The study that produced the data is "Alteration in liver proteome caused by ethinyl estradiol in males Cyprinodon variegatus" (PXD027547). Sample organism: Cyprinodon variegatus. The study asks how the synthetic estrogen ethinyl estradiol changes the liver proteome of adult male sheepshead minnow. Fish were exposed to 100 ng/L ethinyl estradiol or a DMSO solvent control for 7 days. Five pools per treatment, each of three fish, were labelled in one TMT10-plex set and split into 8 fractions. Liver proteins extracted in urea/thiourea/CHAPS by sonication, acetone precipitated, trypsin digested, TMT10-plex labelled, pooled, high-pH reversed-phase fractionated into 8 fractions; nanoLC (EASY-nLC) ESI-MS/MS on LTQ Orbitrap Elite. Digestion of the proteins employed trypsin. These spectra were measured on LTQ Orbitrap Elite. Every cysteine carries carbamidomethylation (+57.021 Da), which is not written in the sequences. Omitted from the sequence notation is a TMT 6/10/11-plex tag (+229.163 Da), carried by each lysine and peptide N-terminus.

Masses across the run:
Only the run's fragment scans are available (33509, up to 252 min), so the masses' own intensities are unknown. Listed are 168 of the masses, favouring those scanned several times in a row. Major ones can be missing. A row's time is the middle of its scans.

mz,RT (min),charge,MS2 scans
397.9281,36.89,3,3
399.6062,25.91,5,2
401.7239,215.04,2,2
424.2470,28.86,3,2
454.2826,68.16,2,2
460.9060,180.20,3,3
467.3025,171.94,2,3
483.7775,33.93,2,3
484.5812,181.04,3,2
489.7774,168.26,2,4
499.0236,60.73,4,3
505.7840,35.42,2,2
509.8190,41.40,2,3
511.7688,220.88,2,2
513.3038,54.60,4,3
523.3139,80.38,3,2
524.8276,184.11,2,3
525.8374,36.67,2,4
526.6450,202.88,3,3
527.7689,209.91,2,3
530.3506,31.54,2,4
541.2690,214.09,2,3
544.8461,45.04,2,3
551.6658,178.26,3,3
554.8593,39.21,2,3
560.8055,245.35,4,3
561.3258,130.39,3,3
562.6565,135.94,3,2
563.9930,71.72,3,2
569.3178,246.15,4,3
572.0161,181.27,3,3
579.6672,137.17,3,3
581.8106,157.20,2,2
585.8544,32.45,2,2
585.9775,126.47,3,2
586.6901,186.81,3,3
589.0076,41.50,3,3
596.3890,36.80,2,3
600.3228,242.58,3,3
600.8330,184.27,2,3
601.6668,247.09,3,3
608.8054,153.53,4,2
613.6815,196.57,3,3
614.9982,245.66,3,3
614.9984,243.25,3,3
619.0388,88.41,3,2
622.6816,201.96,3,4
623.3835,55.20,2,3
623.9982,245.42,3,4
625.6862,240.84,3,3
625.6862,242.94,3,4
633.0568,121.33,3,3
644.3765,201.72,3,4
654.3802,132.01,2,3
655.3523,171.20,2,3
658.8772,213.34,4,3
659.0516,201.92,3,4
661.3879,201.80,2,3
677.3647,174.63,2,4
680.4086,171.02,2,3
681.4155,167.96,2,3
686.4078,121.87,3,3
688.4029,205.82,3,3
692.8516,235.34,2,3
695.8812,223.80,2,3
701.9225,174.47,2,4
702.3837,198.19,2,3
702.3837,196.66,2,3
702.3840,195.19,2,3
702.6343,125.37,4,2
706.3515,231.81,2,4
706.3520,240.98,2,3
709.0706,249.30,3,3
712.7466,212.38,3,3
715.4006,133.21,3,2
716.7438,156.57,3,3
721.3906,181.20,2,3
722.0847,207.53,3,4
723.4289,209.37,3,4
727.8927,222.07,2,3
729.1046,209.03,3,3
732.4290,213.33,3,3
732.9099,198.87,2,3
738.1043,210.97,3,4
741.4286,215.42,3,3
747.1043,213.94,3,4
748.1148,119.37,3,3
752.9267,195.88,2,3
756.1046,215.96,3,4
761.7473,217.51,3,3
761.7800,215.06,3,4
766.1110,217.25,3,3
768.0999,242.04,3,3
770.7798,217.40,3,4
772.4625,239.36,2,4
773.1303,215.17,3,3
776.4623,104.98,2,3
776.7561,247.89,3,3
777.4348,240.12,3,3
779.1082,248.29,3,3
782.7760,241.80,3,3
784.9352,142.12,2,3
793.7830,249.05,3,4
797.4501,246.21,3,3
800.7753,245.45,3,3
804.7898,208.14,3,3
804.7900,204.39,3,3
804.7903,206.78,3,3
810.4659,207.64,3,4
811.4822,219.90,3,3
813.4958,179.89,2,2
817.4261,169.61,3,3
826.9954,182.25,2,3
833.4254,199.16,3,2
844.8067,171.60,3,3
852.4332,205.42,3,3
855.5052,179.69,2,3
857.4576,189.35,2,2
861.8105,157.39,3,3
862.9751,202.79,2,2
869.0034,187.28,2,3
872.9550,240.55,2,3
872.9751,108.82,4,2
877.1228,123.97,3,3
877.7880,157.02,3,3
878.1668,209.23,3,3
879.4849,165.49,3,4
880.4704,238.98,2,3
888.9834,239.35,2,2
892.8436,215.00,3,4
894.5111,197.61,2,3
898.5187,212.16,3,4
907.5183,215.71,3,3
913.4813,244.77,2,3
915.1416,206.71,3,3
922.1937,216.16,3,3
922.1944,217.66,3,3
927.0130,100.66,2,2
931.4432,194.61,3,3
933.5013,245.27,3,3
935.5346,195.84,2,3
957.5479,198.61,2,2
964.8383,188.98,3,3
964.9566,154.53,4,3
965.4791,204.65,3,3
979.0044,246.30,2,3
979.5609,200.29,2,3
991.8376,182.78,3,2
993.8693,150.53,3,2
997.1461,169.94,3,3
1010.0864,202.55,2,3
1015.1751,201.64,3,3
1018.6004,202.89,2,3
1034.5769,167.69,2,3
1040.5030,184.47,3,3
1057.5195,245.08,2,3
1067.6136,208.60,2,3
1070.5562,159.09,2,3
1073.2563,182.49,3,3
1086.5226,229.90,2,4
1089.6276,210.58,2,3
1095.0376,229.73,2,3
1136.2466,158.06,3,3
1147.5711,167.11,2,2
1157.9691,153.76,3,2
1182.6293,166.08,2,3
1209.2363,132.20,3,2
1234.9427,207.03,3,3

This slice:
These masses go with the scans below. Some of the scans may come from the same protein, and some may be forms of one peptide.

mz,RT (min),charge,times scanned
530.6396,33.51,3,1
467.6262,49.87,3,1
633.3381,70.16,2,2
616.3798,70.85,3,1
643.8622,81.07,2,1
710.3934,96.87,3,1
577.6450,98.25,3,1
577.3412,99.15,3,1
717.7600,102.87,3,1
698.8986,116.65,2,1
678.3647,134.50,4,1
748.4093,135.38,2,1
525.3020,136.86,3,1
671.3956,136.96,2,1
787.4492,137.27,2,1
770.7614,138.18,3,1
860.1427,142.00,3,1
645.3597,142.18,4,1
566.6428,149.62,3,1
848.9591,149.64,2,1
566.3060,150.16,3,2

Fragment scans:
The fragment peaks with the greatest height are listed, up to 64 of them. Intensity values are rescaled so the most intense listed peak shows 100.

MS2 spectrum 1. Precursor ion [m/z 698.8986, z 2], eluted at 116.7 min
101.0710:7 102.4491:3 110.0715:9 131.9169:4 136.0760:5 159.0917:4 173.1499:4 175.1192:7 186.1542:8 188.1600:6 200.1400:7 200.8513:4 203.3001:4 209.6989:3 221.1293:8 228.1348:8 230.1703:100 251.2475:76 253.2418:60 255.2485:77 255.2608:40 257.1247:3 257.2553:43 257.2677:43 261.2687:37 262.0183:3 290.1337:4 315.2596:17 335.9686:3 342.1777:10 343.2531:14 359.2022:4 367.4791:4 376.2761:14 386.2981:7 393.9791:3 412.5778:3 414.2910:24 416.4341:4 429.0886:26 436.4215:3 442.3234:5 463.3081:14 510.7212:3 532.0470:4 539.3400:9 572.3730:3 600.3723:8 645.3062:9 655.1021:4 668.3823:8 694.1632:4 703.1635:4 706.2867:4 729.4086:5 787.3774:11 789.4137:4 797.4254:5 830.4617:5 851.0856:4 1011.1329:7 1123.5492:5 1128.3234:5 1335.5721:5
Proposed peptide: IAWEEYK
Confidence in the match: 0.90
Not ruled out: nothing close
From: Reticulocalbin 3, EF-hand calcium binding domain (A0A3Q2EG30)
Peak identities: {"Imm-Y": 136.08, "Imm-W": 159.09, "whole tag": 230.17, "a1": 315.26, "b1": 343.25, "y1": 376.28, "a2": 386.30, "b2": 414.29, "y2": 539.34, "a3": 572.37, "b3": 600.37, "y3": 668.38, "b4": 729.41, "y4": 797.43}

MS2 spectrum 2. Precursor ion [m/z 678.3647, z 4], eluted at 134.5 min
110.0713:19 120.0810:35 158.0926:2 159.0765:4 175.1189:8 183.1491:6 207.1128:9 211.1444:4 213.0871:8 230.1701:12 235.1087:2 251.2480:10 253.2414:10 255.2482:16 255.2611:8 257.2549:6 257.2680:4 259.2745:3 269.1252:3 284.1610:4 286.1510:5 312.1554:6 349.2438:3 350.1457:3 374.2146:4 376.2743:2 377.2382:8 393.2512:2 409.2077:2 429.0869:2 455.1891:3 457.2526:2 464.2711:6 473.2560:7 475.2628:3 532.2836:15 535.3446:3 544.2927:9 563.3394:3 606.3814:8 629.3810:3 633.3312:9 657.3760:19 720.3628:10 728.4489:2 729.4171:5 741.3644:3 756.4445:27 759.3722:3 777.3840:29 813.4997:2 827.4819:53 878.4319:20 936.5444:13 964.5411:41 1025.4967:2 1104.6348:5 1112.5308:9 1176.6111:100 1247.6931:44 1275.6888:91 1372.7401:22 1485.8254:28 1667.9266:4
Proposed peptide: AGDALVAHPDVPLISFTGSTGTAQR
Confidence in the match: 0.99
Not ruled out: nothing close
From: Aldehyde dehydrogenase 8 family, member A1 (A0A3Q2C7C0)
Peak identities: {"Imm-H": 110.07, "Imm-F": 120.08, "y1-NH3": 158.09, "TG internal": 159.08, "y1": 175.12, "PL-CO internal": 183.15, "SF-CO internal": 207.11, "PL internal": 211.14, "PD internal": 213.09, "whole tag": 230.17, "SF internal": 235.11, "y2-NH3": 286.15, "PDV internal": 312.16, "HPD internal": 350.15, "y3": 374.21, "PDVP internal": 409.21, "y4-H2O": 457.25, "b3": 473.26, "y4": 475.26, "y5": 532.28, "b4": 544.29, "a5": 629.38, "y6": 633.33, "b5": 657.38, "y7": 720.36, "a6": 728.45, "b6": 756.44, "y8-H2O": 759.37, "y8": 777.38, "b7": 827.48, "y9": 878.43, "a8": 936.54, "b8": 964.54, "y10": 1025.50, "y11": 1112.53, "b10": 1176.61, "a11": 1247.69, "b11": 1275.69, "b12": 1372.74, "b13": 1485.83, "b15-H2O": 1667.93}

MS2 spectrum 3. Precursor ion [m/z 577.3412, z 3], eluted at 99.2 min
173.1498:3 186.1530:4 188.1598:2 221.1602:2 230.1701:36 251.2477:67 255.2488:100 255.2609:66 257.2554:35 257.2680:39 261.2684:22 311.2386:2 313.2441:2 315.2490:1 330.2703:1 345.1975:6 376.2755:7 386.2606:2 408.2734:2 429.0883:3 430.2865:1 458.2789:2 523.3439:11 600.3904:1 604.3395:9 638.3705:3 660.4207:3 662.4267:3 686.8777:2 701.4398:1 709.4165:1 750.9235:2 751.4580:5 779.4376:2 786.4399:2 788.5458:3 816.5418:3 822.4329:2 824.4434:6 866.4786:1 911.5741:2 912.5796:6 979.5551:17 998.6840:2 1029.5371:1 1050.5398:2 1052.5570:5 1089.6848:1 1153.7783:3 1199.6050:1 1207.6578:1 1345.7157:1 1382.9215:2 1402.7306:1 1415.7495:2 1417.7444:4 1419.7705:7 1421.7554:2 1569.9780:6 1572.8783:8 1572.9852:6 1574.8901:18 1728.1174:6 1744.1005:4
Proposed peptide: GGKYDLDFK
Confidence in the match: 0.90
Not ruled out: nothing close
From: phosphopyruvate hydratase (A0A3Q2CIT6)
Peak identities: {"whole tag": 230.17, "y1": 376.28, "y2": 523.34, "b7++": 604.34, "y3": 638.37, "y4": 751.46, "y5": 866.48, "b5": 979.56, "y6": 1029.54, "b7": 1207.66}

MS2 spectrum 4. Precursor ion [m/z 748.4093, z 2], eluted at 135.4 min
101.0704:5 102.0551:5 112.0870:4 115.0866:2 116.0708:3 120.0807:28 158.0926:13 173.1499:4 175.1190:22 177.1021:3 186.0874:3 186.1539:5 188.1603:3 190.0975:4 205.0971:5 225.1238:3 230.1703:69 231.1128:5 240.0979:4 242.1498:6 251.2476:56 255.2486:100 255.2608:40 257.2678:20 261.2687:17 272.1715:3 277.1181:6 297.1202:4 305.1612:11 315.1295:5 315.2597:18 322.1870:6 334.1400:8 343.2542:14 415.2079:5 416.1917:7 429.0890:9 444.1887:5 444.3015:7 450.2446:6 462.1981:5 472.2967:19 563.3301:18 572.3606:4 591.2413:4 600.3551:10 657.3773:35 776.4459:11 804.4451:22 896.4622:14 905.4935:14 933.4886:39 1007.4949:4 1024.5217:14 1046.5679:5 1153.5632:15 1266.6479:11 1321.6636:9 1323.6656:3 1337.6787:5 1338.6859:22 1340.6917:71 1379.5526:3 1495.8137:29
Proposed peptide: unidentified

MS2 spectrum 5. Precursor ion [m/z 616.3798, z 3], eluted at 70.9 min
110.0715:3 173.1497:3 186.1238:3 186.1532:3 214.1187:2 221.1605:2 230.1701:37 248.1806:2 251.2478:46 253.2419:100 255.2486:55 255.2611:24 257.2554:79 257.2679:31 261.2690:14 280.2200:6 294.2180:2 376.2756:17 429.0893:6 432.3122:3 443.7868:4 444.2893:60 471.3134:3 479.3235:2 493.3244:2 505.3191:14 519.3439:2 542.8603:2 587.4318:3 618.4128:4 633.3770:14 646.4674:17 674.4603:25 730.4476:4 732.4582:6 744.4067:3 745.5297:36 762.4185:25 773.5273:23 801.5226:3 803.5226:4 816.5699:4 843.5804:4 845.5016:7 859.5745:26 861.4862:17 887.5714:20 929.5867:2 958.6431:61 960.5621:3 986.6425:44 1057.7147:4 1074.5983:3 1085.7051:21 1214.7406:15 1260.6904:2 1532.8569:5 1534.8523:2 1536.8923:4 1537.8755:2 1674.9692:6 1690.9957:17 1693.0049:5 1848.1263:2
Proposed peptide: KSVNVVEQEK
Confidence in the match: 0.99
Not ruled out: nothing close
From: phosphopyruvate hydratase (A0A3Q2CIT6)
Peak identities: {"whole tag": 230.17, "b1++": 294.22, "y1": 376.28, "b4++": 444.29, "y2": 505.32, "b1": 587.43, "y3": 633.38, "a2": 646.47, "b2": 674.46, "y4-H2O": 744.41, "a3": 745.53, "y4": 762.42, "b3": 773.53, "a4": 859.57, "y5": 861.49, "b4": 887.57, "a5": 958.64, "y6": 960.56, "b5": 986.64, "a6": 1057.71, "y7": 1074.60, "b6": 1085.71, "b7": 1214.74, "y9": 1260.69}

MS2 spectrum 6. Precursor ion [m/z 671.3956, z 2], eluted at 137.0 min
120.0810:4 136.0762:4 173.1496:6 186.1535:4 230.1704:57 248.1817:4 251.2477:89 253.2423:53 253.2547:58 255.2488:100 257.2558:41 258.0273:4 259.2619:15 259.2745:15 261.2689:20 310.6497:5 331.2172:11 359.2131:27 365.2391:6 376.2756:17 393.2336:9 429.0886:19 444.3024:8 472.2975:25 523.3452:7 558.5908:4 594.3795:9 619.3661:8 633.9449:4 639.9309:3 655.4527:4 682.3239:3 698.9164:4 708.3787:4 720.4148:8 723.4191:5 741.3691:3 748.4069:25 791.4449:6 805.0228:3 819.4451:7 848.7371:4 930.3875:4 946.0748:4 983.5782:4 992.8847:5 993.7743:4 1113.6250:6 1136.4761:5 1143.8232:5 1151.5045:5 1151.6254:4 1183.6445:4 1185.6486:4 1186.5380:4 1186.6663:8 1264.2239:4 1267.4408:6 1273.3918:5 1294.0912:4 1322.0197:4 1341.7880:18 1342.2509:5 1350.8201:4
Proposed peptide: ELFEAFK
Confidence in the match: 0.99
Not ruled out: nothing close
From: Collagen type VI alpha 3 chain (A0A3Q2GEP3)
Peak identities: {"Imm-F": 120.08, "whole tag": 230.17, "a1": 331.22, "b1": 359.21, "y1": 376.28, "a2": 444.30, "b2": 472.30, "y2": 523.35, "y3": 594.38, "b3": 619.37, "a4": 720.41, "y4": 723.42, "b4": 748.41, "a5": 791.44, "b5": 819.45, "y6": 983.58, "p": 1341.79}

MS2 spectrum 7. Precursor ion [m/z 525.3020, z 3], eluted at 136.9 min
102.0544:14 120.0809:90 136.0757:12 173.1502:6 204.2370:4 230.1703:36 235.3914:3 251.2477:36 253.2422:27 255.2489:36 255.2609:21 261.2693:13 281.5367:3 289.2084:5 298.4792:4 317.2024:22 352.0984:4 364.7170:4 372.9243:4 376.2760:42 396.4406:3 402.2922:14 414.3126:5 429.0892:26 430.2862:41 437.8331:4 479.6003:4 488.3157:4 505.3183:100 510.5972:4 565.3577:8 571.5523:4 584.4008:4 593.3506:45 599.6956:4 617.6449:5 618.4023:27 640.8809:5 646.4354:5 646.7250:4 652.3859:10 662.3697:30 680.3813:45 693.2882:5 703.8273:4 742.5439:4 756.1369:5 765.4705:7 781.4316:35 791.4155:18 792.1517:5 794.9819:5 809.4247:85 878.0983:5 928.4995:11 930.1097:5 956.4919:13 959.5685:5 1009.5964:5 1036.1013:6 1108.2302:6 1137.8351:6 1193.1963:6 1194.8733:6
Proposed peptide: SIYSEFLEK
Confidence in the match: 0.99
Not ruled out: nothing close
From: Aldehyde dehydrogenase 8 family, member A1 (A0A3Q2C7C0)
Peak identities: {"Imm-E": 102.05, "Imm-F": 120.08, "Imm-Y": 136.08, "whole tag": 230.17, "a1": 289.21, "b1": 317.20, "y1": 376.28, "a2": 402.29, "b2": 430.29, "y2": 505.32, "a3": 565.36, "b3": 593.35, "y3": 618.40, "a4": 652.39, "b4-H2O": 662.37, "b4": 680.38, "y4": 765.47, "a5": 781.43, "b5-H2O": 791.42, "b5": 809.42, "a6": 928.50, "b6": 956.49}

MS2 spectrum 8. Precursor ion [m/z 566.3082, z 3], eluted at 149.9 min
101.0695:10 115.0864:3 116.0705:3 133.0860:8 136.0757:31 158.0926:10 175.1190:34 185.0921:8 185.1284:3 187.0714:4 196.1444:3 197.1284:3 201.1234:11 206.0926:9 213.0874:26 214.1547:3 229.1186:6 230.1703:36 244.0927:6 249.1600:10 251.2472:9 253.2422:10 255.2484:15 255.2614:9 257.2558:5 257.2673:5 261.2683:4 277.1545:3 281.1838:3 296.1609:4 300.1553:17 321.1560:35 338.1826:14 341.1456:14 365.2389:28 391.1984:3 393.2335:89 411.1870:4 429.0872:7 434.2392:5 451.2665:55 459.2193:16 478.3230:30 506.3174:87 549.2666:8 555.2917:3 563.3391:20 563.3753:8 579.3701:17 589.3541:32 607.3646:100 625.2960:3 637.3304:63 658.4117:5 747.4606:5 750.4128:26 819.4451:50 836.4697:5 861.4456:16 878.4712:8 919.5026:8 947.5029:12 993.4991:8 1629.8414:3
Proposed peptide: YITPDQLADLYR
Confidence in the match: 0.99
Not ruled out: nothing close
From: phosphopyruvate hydratase (A0A3Q2CIT6)
Peak identities: {"Imm-Q": 101.07, "Imm-Y": 136.08, "y1-NH3": 158.09, "y1": 175.12, "PD-CO internal": 185.09, "LA internal": 185.13, "AD internal": 187.07, "DL-CO internal": 201.12, "PD internal": 213.09, "DL internal": 229.12, "whole tag": 230.17, "DQ internal": 244.09, "LY-CO internal": 249.16, "LY internal": 277.15, "LAD internal": 300.16, "y2-NH3": 321.16, "y2": 338.18, "PDQ internal": 341.15, "a1": 365.24, "b1": 393.23, "y3-NH3": 434.24, "y3": 451.27, "a2": 478.32, "b2": 506.32, "y4-NH3": 549.27, "a3": 579.37, "b3-H2O": 589.35, "b3": 607.36, "y5": 637.33, "y6": 750.41, "b5": 819.45, "y7-NH3": 861.45, "y7": 878.47, "a6": 919.50, "b6": 947.50, "y8": 993.50}

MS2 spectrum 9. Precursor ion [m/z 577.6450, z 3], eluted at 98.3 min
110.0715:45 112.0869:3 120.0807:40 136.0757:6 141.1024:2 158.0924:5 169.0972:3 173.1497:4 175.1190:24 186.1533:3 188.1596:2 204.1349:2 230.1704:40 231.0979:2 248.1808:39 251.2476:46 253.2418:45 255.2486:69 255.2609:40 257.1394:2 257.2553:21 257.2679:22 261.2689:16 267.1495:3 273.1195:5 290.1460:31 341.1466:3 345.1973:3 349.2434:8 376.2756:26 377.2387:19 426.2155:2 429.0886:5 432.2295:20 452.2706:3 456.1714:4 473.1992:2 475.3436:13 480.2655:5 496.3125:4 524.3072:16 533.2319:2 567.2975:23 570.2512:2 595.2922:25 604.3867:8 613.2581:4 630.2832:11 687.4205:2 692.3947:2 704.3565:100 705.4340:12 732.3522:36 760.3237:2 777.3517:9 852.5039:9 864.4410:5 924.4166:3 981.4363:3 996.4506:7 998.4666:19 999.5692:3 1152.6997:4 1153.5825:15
Proposed peptide: DSYHFFTEVK
Confidence in the match: 0.99
Not ruled out: nothing close
From: Aldehyde dehydrogenase 8 family, member A1 (A0A3Q2C7C0)
Peak identities: {"Imm-H": 110.07, "Imm-F": 120.08, "Imm-Y": 136.08, "whole tag": 230.17, "b1": 345.20, "y1": 376.28, "b2": 432.23, "y2": 475.34, "a3": 567.30, "b3": 595.29, "y3": 604.39, "y4-H2O": 687.42, "a4": 704.36, "y4": 705.43, "b4": 732.35, "y5": 852.50, "y6": 999.57}

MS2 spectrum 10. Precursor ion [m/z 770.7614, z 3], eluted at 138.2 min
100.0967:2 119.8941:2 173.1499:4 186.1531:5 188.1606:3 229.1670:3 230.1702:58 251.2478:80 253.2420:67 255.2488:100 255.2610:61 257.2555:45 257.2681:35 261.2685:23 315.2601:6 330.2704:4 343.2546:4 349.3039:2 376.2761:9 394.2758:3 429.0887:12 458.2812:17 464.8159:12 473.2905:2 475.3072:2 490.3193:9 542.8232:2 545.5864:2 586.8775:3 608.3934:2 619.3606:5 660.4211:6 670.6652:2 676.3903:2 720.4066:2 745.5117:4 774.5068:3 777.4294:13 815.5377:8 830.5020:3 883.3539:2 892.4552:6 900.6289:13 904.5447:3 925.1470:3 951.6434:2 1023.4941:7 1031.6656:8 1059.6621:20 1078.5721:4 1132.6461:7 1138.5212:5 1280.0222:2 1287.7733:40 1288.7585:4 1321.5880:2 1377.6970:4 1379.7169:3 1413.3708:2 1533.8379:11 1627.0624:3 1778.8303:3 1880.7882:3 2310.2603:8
Proposed peptide: IDKLMLDMDGTENK
Confidence in the match: 0.99
Not ruled out: nothing close
From: phosphopyruvate hydratase (A0A3Q2CIT6)
Peak identities: {"whole tag": 230.17, "a1": 315.26, "b1": 343.25, "y1": 376.28, "b2": 458.28, "b4++": 464.82, "y2-NH3": 473.29, "y2": 490.32, "b6++": 586.88, "y3": 619.36, "y4": 720.41, "y5": 777.43, "b3": 815.54, "y6": 892.46, "y7": 1023.49, "a5": 1031.67, "b5": 1059.66, "y8": 1138.52, "b7": 1287.77, "b9": 1533.84, "p": 2310.26}

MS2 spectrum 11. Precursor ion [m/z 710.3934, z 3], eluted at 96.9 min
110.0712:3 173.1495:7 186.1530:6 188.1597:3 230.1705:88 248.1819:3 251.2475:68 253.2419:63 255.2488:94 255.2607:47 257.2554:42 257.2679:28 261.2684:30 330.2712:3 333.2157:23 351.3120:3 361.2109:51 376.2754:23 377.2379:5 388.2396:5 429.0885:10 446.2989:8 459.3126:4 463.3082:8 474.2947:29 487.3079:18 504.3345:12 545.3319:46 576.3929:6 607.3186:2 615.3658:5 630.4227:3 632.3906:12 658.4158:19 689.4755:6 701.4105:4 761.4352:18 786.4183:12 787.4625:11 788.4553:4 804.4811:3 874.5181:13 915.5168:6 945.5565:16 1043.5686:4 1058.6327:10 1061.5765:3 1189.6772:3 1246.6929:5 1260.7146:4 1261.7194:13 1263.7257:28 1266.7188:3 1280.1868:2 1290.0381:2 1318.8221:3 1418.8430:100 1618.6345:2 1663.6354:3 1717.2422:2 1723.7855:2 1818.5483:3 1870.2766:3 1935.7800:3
Proposed peptide: TGVPSDPSNNNGALISK
Confidence in the match: 0.90
Not ruled out: nothing close
From: Aldehyde dehydrogenase 8 family, member A1 (A0A3Q2C7C0)
Peak identities: {"whole tag": 230.17, "y1": 376.28, "b2": 388.24, "a3": 459.31, "y2": 463.31, "b3": 487.31, "y3": 576.39, "y4": 689.48, "b6": 786.42, "y10": 1246.69}

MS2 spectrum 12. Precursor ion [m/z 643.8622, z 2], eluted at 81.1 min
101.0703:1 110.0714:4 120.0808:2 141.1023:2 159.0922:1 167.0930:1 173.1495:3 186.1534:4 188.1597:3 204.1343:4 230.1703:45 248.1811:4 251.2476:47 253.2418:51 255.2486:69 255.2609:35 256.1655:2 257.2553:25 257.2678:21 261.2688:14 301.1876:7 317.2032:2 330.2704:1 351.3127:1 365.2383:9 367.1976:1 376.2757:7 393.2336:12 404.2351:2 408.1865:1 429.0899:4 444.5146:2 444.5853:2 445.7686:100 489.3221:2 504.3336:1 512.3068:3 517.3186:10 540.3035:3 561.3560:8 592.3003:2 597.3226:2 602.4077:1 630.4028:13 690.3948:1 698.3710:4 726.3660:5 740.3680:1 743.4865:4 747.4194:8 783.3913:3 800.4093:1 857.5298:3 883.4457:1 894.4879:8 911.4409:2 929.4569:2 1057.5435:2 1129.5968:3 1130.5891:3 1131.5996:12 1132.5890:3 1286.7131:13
Proposed peptide: YFGEGQK
Confidence in the match: 0.90
Not ruled out: nothing close
From: Cytochrome P450, family 2, subfamily AD, polypeptide 3 (A0A3Q2DMK4)
Peak identities: {"Imm-Q": 101.07, "Imm-F": 120.08, "whole tag": 230.17, "a1": 365.24, "y1": 376.28, "b1": 393.23, "y2": 504.33, "a2": 512.31, "b2": 540.30, "y3": 561.36, "b3": 597.32, "y4": 690.39, "a4": 698.37, "b4": 726.37, "y5": 747.42, "b5": 783.39, "a6": 883.45, "y6": 894.49, "b6": 911.44, "p": 1286.71}

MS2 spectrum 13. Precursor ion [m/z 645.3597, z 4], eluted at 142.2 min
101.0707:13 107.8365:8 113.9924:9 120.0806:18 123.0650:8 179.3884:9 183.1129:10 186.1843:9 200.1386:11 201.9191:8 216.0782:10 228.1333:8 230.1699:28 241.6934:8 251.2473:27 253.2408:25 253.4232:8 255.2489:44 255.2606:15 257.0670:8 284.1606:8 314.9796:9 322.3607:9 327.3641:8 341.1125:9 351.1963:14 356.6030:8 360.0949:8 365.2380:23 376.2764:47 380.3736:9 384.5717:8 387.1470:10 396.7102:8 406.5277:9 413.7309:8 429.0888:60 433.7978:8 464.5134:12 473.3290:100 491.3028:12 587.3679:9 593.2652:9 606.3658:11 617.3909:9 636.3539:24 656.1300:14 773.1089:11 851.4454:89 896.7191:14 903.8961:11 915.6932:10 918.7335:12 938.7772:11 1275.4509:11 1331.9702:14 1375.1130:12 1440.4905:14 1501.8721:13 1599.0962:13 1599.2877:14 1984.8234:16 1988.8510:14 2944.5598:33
Proposed peptide: FTASTNIQVVGDDLTVTNPK
Confidence in the match: 0.90
Not ruled out: nothing close
From: phosphopyruvate hydratase (A0A3Q2CIT6)
Peak identities: {"Imm-Q": 101.07, "Imm-F": 120.08, "whole tag": 230.17, "y1": 376.28, "y2": 473.33, "y3": 587.37, "b4": 636.35, "b6": 851.45}

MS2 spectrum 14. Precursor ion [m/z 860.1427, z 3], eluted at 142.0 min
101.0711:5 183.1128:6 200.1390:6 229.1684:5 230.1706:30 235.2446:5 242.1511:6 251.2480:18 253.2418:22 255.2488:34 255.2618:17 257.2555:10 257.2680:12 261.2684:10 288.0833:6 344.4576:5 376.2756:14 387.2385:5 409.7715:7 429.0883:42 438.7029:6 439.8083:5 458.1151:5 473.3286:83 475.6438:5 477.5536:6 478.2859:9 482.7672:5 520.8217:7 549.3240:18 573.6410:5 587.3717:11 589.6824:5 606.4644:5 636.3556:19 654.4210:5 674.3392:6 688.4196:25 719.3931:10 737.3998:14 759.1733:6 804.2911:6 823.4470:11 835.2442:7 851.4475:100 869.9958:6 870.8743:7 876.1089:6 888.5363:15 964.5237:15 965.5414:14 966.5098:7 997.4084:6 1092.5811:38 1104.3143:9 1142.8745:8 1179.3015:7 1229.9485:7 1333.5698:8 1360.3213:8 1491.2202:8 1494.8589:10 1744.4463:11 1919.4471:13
The same neutral mass as scan 13, in a different charge state and at about the same time. Recurring here: that scan's b4, b6, y1, y2 and y3.
Proposed peptide: FTASTNIQVVGDDLTVTNPK
Confidence in the match: 0.99
Not ruled out: nothing close
From: phosphopyruvate hydratase (A0A3Q2CIT6)
Peak identities: {"Imm-Q": 101.07, "whole tag": 230.17, "IQ internal": 242.15, "GDD internal": 288.08, "y1": 376.28, "y2": 473.33, "b2": 478.29, "b3": 549.32, "y3": 587.37, "b4": 636.36, "y4": 688.42, "b5-H2O": 719.39, "b5": 737.40, "a6": 823.45, "b6": 851.45, "y6": 888.54, "b7": 964.52, "b8": 1092.58}

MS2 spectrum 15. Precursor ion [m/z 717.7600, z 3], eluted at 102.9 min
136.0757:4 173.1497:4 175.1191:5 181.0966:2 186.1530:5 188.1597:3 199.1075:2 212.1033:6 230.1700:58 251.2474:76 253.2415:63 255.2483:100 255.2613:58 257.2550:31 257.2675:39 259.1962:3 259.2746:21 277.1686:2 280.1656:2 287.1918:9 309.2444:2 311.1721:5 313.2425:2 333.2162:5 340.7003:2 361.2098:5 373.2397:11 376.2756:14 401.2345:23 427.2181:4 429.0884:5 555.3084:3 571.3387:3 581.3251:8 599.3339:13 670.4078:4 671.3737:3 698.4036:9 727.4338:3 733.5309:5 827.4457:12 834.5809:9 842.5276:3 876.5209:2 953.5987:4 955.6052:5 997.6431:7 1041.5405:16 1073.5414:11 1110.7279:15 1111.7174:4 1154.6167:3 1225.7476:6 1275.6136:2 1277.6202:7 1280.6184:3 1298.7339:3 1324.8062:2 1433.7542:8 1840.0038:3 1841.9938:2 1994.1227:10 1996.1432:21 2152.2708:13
Proposed peptide: GNPTVEVDLYTKK
Confidence in the match: 0.99
Not ruled out: nothing close
From: phosphopyruvate hydratase (A0A3Q2CIT6)
Peak identities: {"Imm-Y": 136.08, "whole tag": 230.17, "a1": 259.20, "b1": 287.19, "a2": 373.24, "y1": 376.28, "b2": 401.23, "PTVE internal": 427.22, "a4": 571.34, "b4-H2O": 581.33, "b4": 599.33, "a5": 670.41, "b5": 698.40, "y8++": 727.43, "y2": 733.53, "b6": 827.45, "y3": 834.58, "y4": 997.64, "b8": 1041.54, "y5": 1110.73, "b9": 1154.62, "y6": 1225.75}

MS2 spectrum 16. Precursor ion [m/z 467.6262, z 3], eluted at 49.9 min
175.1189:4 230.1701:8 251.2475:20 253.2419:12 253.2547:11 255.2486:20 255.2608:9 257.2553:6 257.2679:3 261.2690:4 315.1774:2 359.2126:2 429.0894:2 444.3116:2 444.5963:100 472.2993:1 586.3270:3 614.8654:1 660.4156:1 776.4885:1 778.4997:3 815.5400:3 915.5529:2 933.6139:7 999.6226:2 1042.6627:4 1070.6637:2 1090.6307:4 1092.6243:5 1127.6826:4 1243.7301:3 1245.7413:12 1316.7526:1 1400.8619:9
Proposed peptide: EVKPSAGVR
Confidence in the match: 0.90
Not ruled out: nothing close
From: Collagen type VI alpha 3 chain (A0A3Q2GEP3)
Peak identities: {"y1": 175.12, "whole tag": 230.17, "b1": 359.21, "y7++": 472.30, "y6": 586.33, "b3": 815.54, "b5": 999.62, "y8": 1042.66, "b6": 1070.66, "b7": 1127.68, "p": 1400.86}

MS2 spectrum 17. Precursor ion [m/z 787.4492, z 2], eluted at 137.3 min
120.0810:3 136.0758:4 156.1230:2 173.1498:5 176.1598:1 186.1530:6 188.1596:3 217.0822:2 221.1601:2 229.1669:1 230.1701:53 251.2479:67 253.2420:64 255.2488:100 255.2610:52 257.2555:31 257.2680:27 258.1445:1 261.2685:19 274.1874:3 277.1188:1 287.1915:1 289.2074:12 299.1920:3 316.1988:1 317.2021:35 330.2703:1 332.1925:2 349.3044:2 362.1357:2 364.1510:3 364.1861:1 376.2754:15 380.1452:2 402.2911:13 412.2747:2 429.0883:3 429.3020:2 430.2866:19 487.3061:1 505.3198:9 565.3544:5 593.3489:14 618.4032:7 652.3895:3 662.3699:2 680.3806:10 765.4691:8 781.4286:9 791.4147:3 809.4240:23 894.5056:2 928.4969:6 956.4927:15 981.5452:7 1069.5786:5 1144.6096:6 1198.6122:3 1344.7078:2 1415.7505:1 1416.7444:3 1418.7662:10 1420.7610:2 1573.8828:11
The same neutral mass as scan 7, at another charge and at about the same time. Recurring here: that scan's b3, b4, b5, b6, y1, y2, y3 and y4.
Proposed peptide: SIYSEFLEK
Confidence in the match: 0.99
Not ruled out: nothing close
From: Aldehyde dehydrogenase 8 family, member A1 (A0A3Q2C7C0)
Peak identities: {"Imm-F": 120.08, "Imm-Y": 136.08, "whole tag": 230.17, "a1": 289.21, "b1": 317.20, "YSE-H2O internal": 362.14, "SEF internal": 364.15, "IYS internal": 364.19, "y1": 376.28, "YSE internal": 380.15, "a2": 402.29, "b2-H2O": 412.27, "b2": 430.29, "y2-H2O": 487.31, "y2": 505.32, "a3": 565.35, "b3": 593.35, "y3": 618.40, "a4": 652.39, "b4-H2O": 662.37, "b4": 680.38, "y4": 765.47, "a5": 781.43, "b5-H2O": 791.41, "b5": 809.42, "y5": 894.51, "a6": 928.50, "b6": 956.49, "y6": 981.55, "b7": 1069.58, "y7": 1144.61, "b8": 1198.61, "p": 1573.88}

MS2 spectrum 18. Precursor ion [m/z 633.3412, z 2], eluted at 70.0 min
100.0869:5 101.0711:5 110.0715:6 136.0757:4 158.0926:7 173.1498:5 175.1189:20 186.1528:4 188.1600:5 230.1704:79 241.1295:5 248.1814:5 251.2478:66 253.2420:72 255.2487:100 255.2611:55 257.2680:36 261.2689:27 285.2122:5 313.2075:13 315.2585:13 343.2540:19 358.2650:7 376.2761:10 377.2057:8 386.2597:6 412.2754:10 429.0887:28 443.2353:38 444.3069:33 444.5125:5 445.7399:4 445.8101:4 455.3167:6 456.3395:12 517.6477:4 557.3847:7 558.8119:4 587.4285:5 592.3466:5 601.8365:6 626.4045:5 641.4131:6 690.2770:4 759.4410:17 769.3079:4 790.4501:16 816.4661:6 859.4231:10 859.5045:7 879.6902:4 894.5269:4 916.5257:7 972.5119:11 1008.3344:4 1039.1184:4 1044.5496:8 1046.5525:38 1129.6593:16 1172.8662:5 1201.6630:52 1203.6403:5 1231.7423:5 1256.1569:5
Proposed peptide: LLTSDGQM[Oxidation]R
Confidence in the match: 0.80
Not ruled out: nothing close
From: Mitochondrial enolase superfamily member 1 (A0A3Q2DPB8), if the peptide is right
Peak identities: {"Imm-Q": 101.07, "y1-NH3": 158.09, "y1": 175.12, "whole tag": 230.17, "a1": 315.26, "b1": 343.25, "y4-CH4SO": 443.24, "b2": 456.34, "b3": 557.38, "b4-H2O": 626.40, "b5": 759.44, "b6": 816.47, "y8-CH4SO": 859.42}

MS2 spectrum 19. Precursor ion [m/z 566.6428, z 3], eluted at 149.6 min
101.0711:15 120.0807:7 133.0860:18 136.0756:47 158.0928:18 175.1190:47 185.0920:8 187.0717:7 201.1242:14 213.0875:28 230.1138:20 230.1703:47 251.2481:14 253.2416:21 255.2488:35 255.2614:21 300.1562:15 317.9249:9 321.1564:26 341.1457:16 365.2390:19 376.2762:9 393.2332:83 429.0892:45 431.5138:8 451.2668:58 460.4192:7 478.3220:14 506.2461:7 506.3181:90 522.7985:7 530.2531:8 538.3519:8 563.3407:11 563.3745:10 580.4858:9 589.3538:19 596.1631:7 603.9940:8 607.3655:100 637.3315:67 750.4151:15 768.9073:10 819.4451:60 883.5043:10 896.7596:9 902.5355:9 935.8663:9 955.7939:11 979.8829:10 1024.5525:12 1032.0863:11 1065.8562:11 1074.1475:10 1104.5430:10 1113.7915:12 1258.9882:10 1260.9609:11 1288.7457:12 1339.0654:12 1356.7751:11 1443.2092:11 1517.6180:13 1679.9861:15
Proposed peptide: YITPDQLADLYR at M+1
Confidence in the match: 0.95
Not ruled out: nothing close
From: phosphopyruvate hydratase (A0A3Q2CIT6)
Peak identities: {"Imm-Q": 101.07, "Imm-Y": 136.08, "y1-NH3": 158.09, "y1": 175.12, "PD-CO internal": 185.09, "AD internal": 187.07, "PD internal": 213.09, "whole tag": 230.17, "LAD internal": 300.16, "y2-NH3": 321.16, "PDQ internal": 341.15, "a1": 365.24, "b1": 393.23, "y3": 451.27, "a2": 478.32, "b2": 506.32, "b3-H2O": 589.35, "b3": 607.37, "y5": 637.33, "y6": 750.42, "b5": 819.45}

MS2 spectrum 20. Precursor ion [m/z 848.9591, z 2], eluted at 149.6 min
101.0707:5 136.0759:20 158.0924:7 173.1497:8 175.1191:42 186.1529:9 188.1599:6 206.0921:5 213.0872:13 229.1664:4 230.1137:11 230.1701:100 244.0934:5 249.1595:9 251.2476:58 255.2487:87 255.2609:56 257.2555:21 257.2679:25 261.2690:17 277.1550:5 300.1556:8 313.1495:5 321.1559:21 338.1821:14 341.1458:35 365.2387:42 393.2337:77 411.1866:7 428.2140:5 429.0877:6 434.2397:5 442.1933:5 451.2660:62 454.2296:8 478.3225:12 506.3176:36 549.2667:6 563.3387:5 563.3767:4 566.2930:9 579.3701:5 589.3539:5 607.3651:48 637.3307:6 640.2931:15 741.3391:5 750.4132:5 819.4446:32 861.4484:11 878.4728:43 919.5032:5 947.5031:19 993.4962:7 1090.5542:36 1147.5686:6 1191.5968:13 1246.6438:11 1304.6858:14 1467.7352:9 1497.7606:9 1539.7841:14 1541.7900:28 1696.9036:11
Same neutral mass as scan 8, at another charge and at about the same time. Shared peaks include that scan's b6, y1, y2, y3, y5, y6, y7 and y8.
Proposed peptide: YITPDQLADLYR
Confidence in the match: 0.99
Not ruled out: nothing close
From: phosphopyruvate hydratase (A0A3Q2CIT6)
Peak identities: {"Imm-Q": 101.07, "Imm-Y": 136.08, "y1-NH3": 158.09, "y1": 175.12, "PD internal": 213.09, "whole tag": 230.17, "DQ internal": 244.09, "LY-CO internal": 249.16, "LY internal": 277.16, "LAD internal": 300.16, "y2-NH3": 321.16, "y2": 338.18, "PDQ internal": 341.15, "a1": 365.24, "b1": 393.23, "DQLA internal": 428.21, "y3-NH3": 434.24, "TPDQ internal": 442.19, "y3": 451.27, "PDQL internal": 454.23, "a2": 478.32, "b2": 506.32, "y4-NH3": 549.27, "y4": 566.29, "a3": 579.37, "b3-H2O": 589.35, "b3": 607.37, "y5": 637.33, "PDQLAD internal": 640.29, "y6": 750.41, "b5": 819.44, "y7-NH3": 861.45, "y7": 878.47, "a6": 919.50, "b6": 947.50, "y8": 993.50, "y9": 1090.55, "y10": 1191.60, "b9": 1246.64, "y11": 1304.69, "p": 1696.90}

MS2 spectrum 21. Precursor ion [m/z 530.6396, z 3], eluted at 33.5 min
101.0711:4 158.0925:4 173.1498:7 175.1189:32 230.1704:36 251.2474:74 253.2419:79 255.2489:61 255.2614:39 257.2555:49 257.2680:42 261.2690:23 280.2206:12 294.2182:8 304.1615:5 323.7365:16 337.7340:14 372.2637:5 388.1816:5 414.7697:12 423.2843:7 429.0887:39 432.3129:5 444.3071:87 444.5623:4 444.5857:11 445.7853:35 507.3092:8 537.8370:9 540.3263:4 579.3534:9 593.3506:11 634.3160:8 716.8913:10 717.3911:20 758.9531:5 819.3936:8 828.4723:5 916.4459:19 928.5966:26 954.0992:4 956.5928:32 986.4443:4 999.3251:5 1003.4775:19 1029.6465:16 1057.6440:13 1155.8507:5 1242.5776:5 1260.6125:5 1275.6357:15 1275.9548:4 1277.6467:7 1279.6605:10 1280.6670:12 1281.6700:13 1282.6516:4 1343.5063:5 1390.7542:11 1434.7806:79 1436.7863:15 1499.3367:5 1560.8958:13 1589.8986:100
Proposed peptide: KSPGQTQTER
Confidence in the match: 0.99
Not ruled out: nothing close
From: Dpy-19-like 1, like (H. sapiens) (A0A3Q2EDF3)
Peak identities: {"Imm-Q": 101.07, "y1-NH3": 158.09, "y1": 175.12, "whole tag": 230.17, "b1++": 294.22, "y2": 304.16, "b2++": 337.73, "y3-NH3": 388.18, "b4++": 414.77, "b7++": 593.35, "y5": 634.32, "y7": 819.39, "y8": 916.45, "a5": 928.60, "b5": 956.59, "y9-NH3": 986.44, "y9": 1003.48, "a6": 1029.65, "b6": 1057.64, "p": 1589.90}

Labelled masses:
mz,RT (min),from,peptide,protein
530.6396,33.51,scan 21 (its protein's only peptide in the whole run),KSPGQTQTER,"Dpy-19-like 1, like (H. sapiens) (A0A3Q2EDF3) (rests on one peptide)"
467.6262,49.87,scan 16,EVKPSAGVR,Collagen type VI alpha 3 chain (A0A3Q2GEP3)
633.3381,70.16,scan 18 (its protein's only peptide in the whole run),LLTSDGQM[Oxidation]R (uncertain),"Mitochondrial enolase superfamily member 1 (A0A3Q2DPB8), if the peptide is right (rests on one peptide)"
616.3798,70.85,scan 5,KSVNVVEQEK,phosphopyruvate hydratase (A0A3Q2CIT6)
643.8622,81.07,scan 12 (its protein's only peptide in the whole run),YFGEGQK,"Cytochrome P450, family 2, subfamily AD, polypeptide 3 (A0A3Q2DMK4) (rests on one peptide)"
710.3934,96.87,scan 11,TGVPSDPSNNNGALISK,"Aldehyde dehydrogenase 8 family, member A1 (A0A3Q2C7C0)"
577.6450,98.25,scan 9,DSYHFFTEVK,"Aldehyde dehydrogenase 8 family, member A1 (A0A3Q2C7C0)"
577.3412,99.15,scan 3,GGKYDLDFK,phosphopyruvate hydratase (A0A3Q2CIT6)
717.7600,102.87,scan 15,GNPTVEVDLYTKK,phosphopyruvate hydratase (A0A3Q2CIT6)
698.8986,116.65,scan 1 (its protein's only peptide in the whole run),IAWEEYK,"Reticulocalbin 3, EF-hand calcium binding domain (A0A3Q2EG30) (rests on one peptide)"
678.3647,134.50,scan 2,AGDALVAHPDVPLISFTGSTGTAQR,"Aldehyde dehydrogenase 8 family, member A1 (A0A3Q2C7C0)"
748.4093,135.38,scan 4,unlabelled,-
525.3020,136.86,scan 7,SIYSEFLEK,"Aldehyde dehydrogenase 8 family, member A1 (A0A3Q2C7C0)"
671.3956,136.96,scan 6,ELFEAFK,Collagen type VI alpha 3 chain (A0A3Q2GEP3)
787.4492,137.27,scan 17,SIYSEFLEK,"Aldehyde dehydrogenase 8 family, member A1 (A0A3Q2C7C0)"
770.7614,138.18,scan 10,IDKLMLDMDGTENK,phosphopyruvate hydratase (A0A3Q2CIT6)
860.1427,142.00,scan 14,FTASTNIQVVGDDLTVTNPK,phosphopyruvate hydratase (A0A3Q2CIT6)
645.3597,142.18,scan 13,FTASTNIQVVGDDLTVTNPK,phosphopyruvate hydratase (A0A3Q2CIT6)
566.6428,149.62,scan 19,YITPDQLADLYR at M+1,phosphopyruvate hydratase (A0A3Q2CIT6)
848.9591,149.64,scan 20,YITPDQLADLYR,phosphopyruvate hydratase (A0A3Q2CIT6)
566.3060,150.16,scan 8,YITPDQLADLYR,phosphopyruvate hydratase (A0A3Q2CIT6)

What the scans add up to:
- Scans 2, 7, 9, 11 and 17: 4 peptides of Aldehyde dehydrogenase 8 family, member A1 (A0A3Q2C7C0). These scans cover residues 193-217, 277-285, 295-311 and 451-460 of its 466 residues.
- Scans 3, 5, 8, 10, 13, 14, 15, 19 and 20: 6 peptides of phosphopyruvate hydratase (A0A3Q2CIT6). These scans cover residues 16-28, 80-103, 254-262, 270-281 and 307-326 of its 432 residues.
- Scans 6 and 16: 2 peptides of Collagen type VI alpha 3 chain (A0A3Q2GEP3). These scans cover residues 1058-1066 and 1435-1441 of its 2444 residues.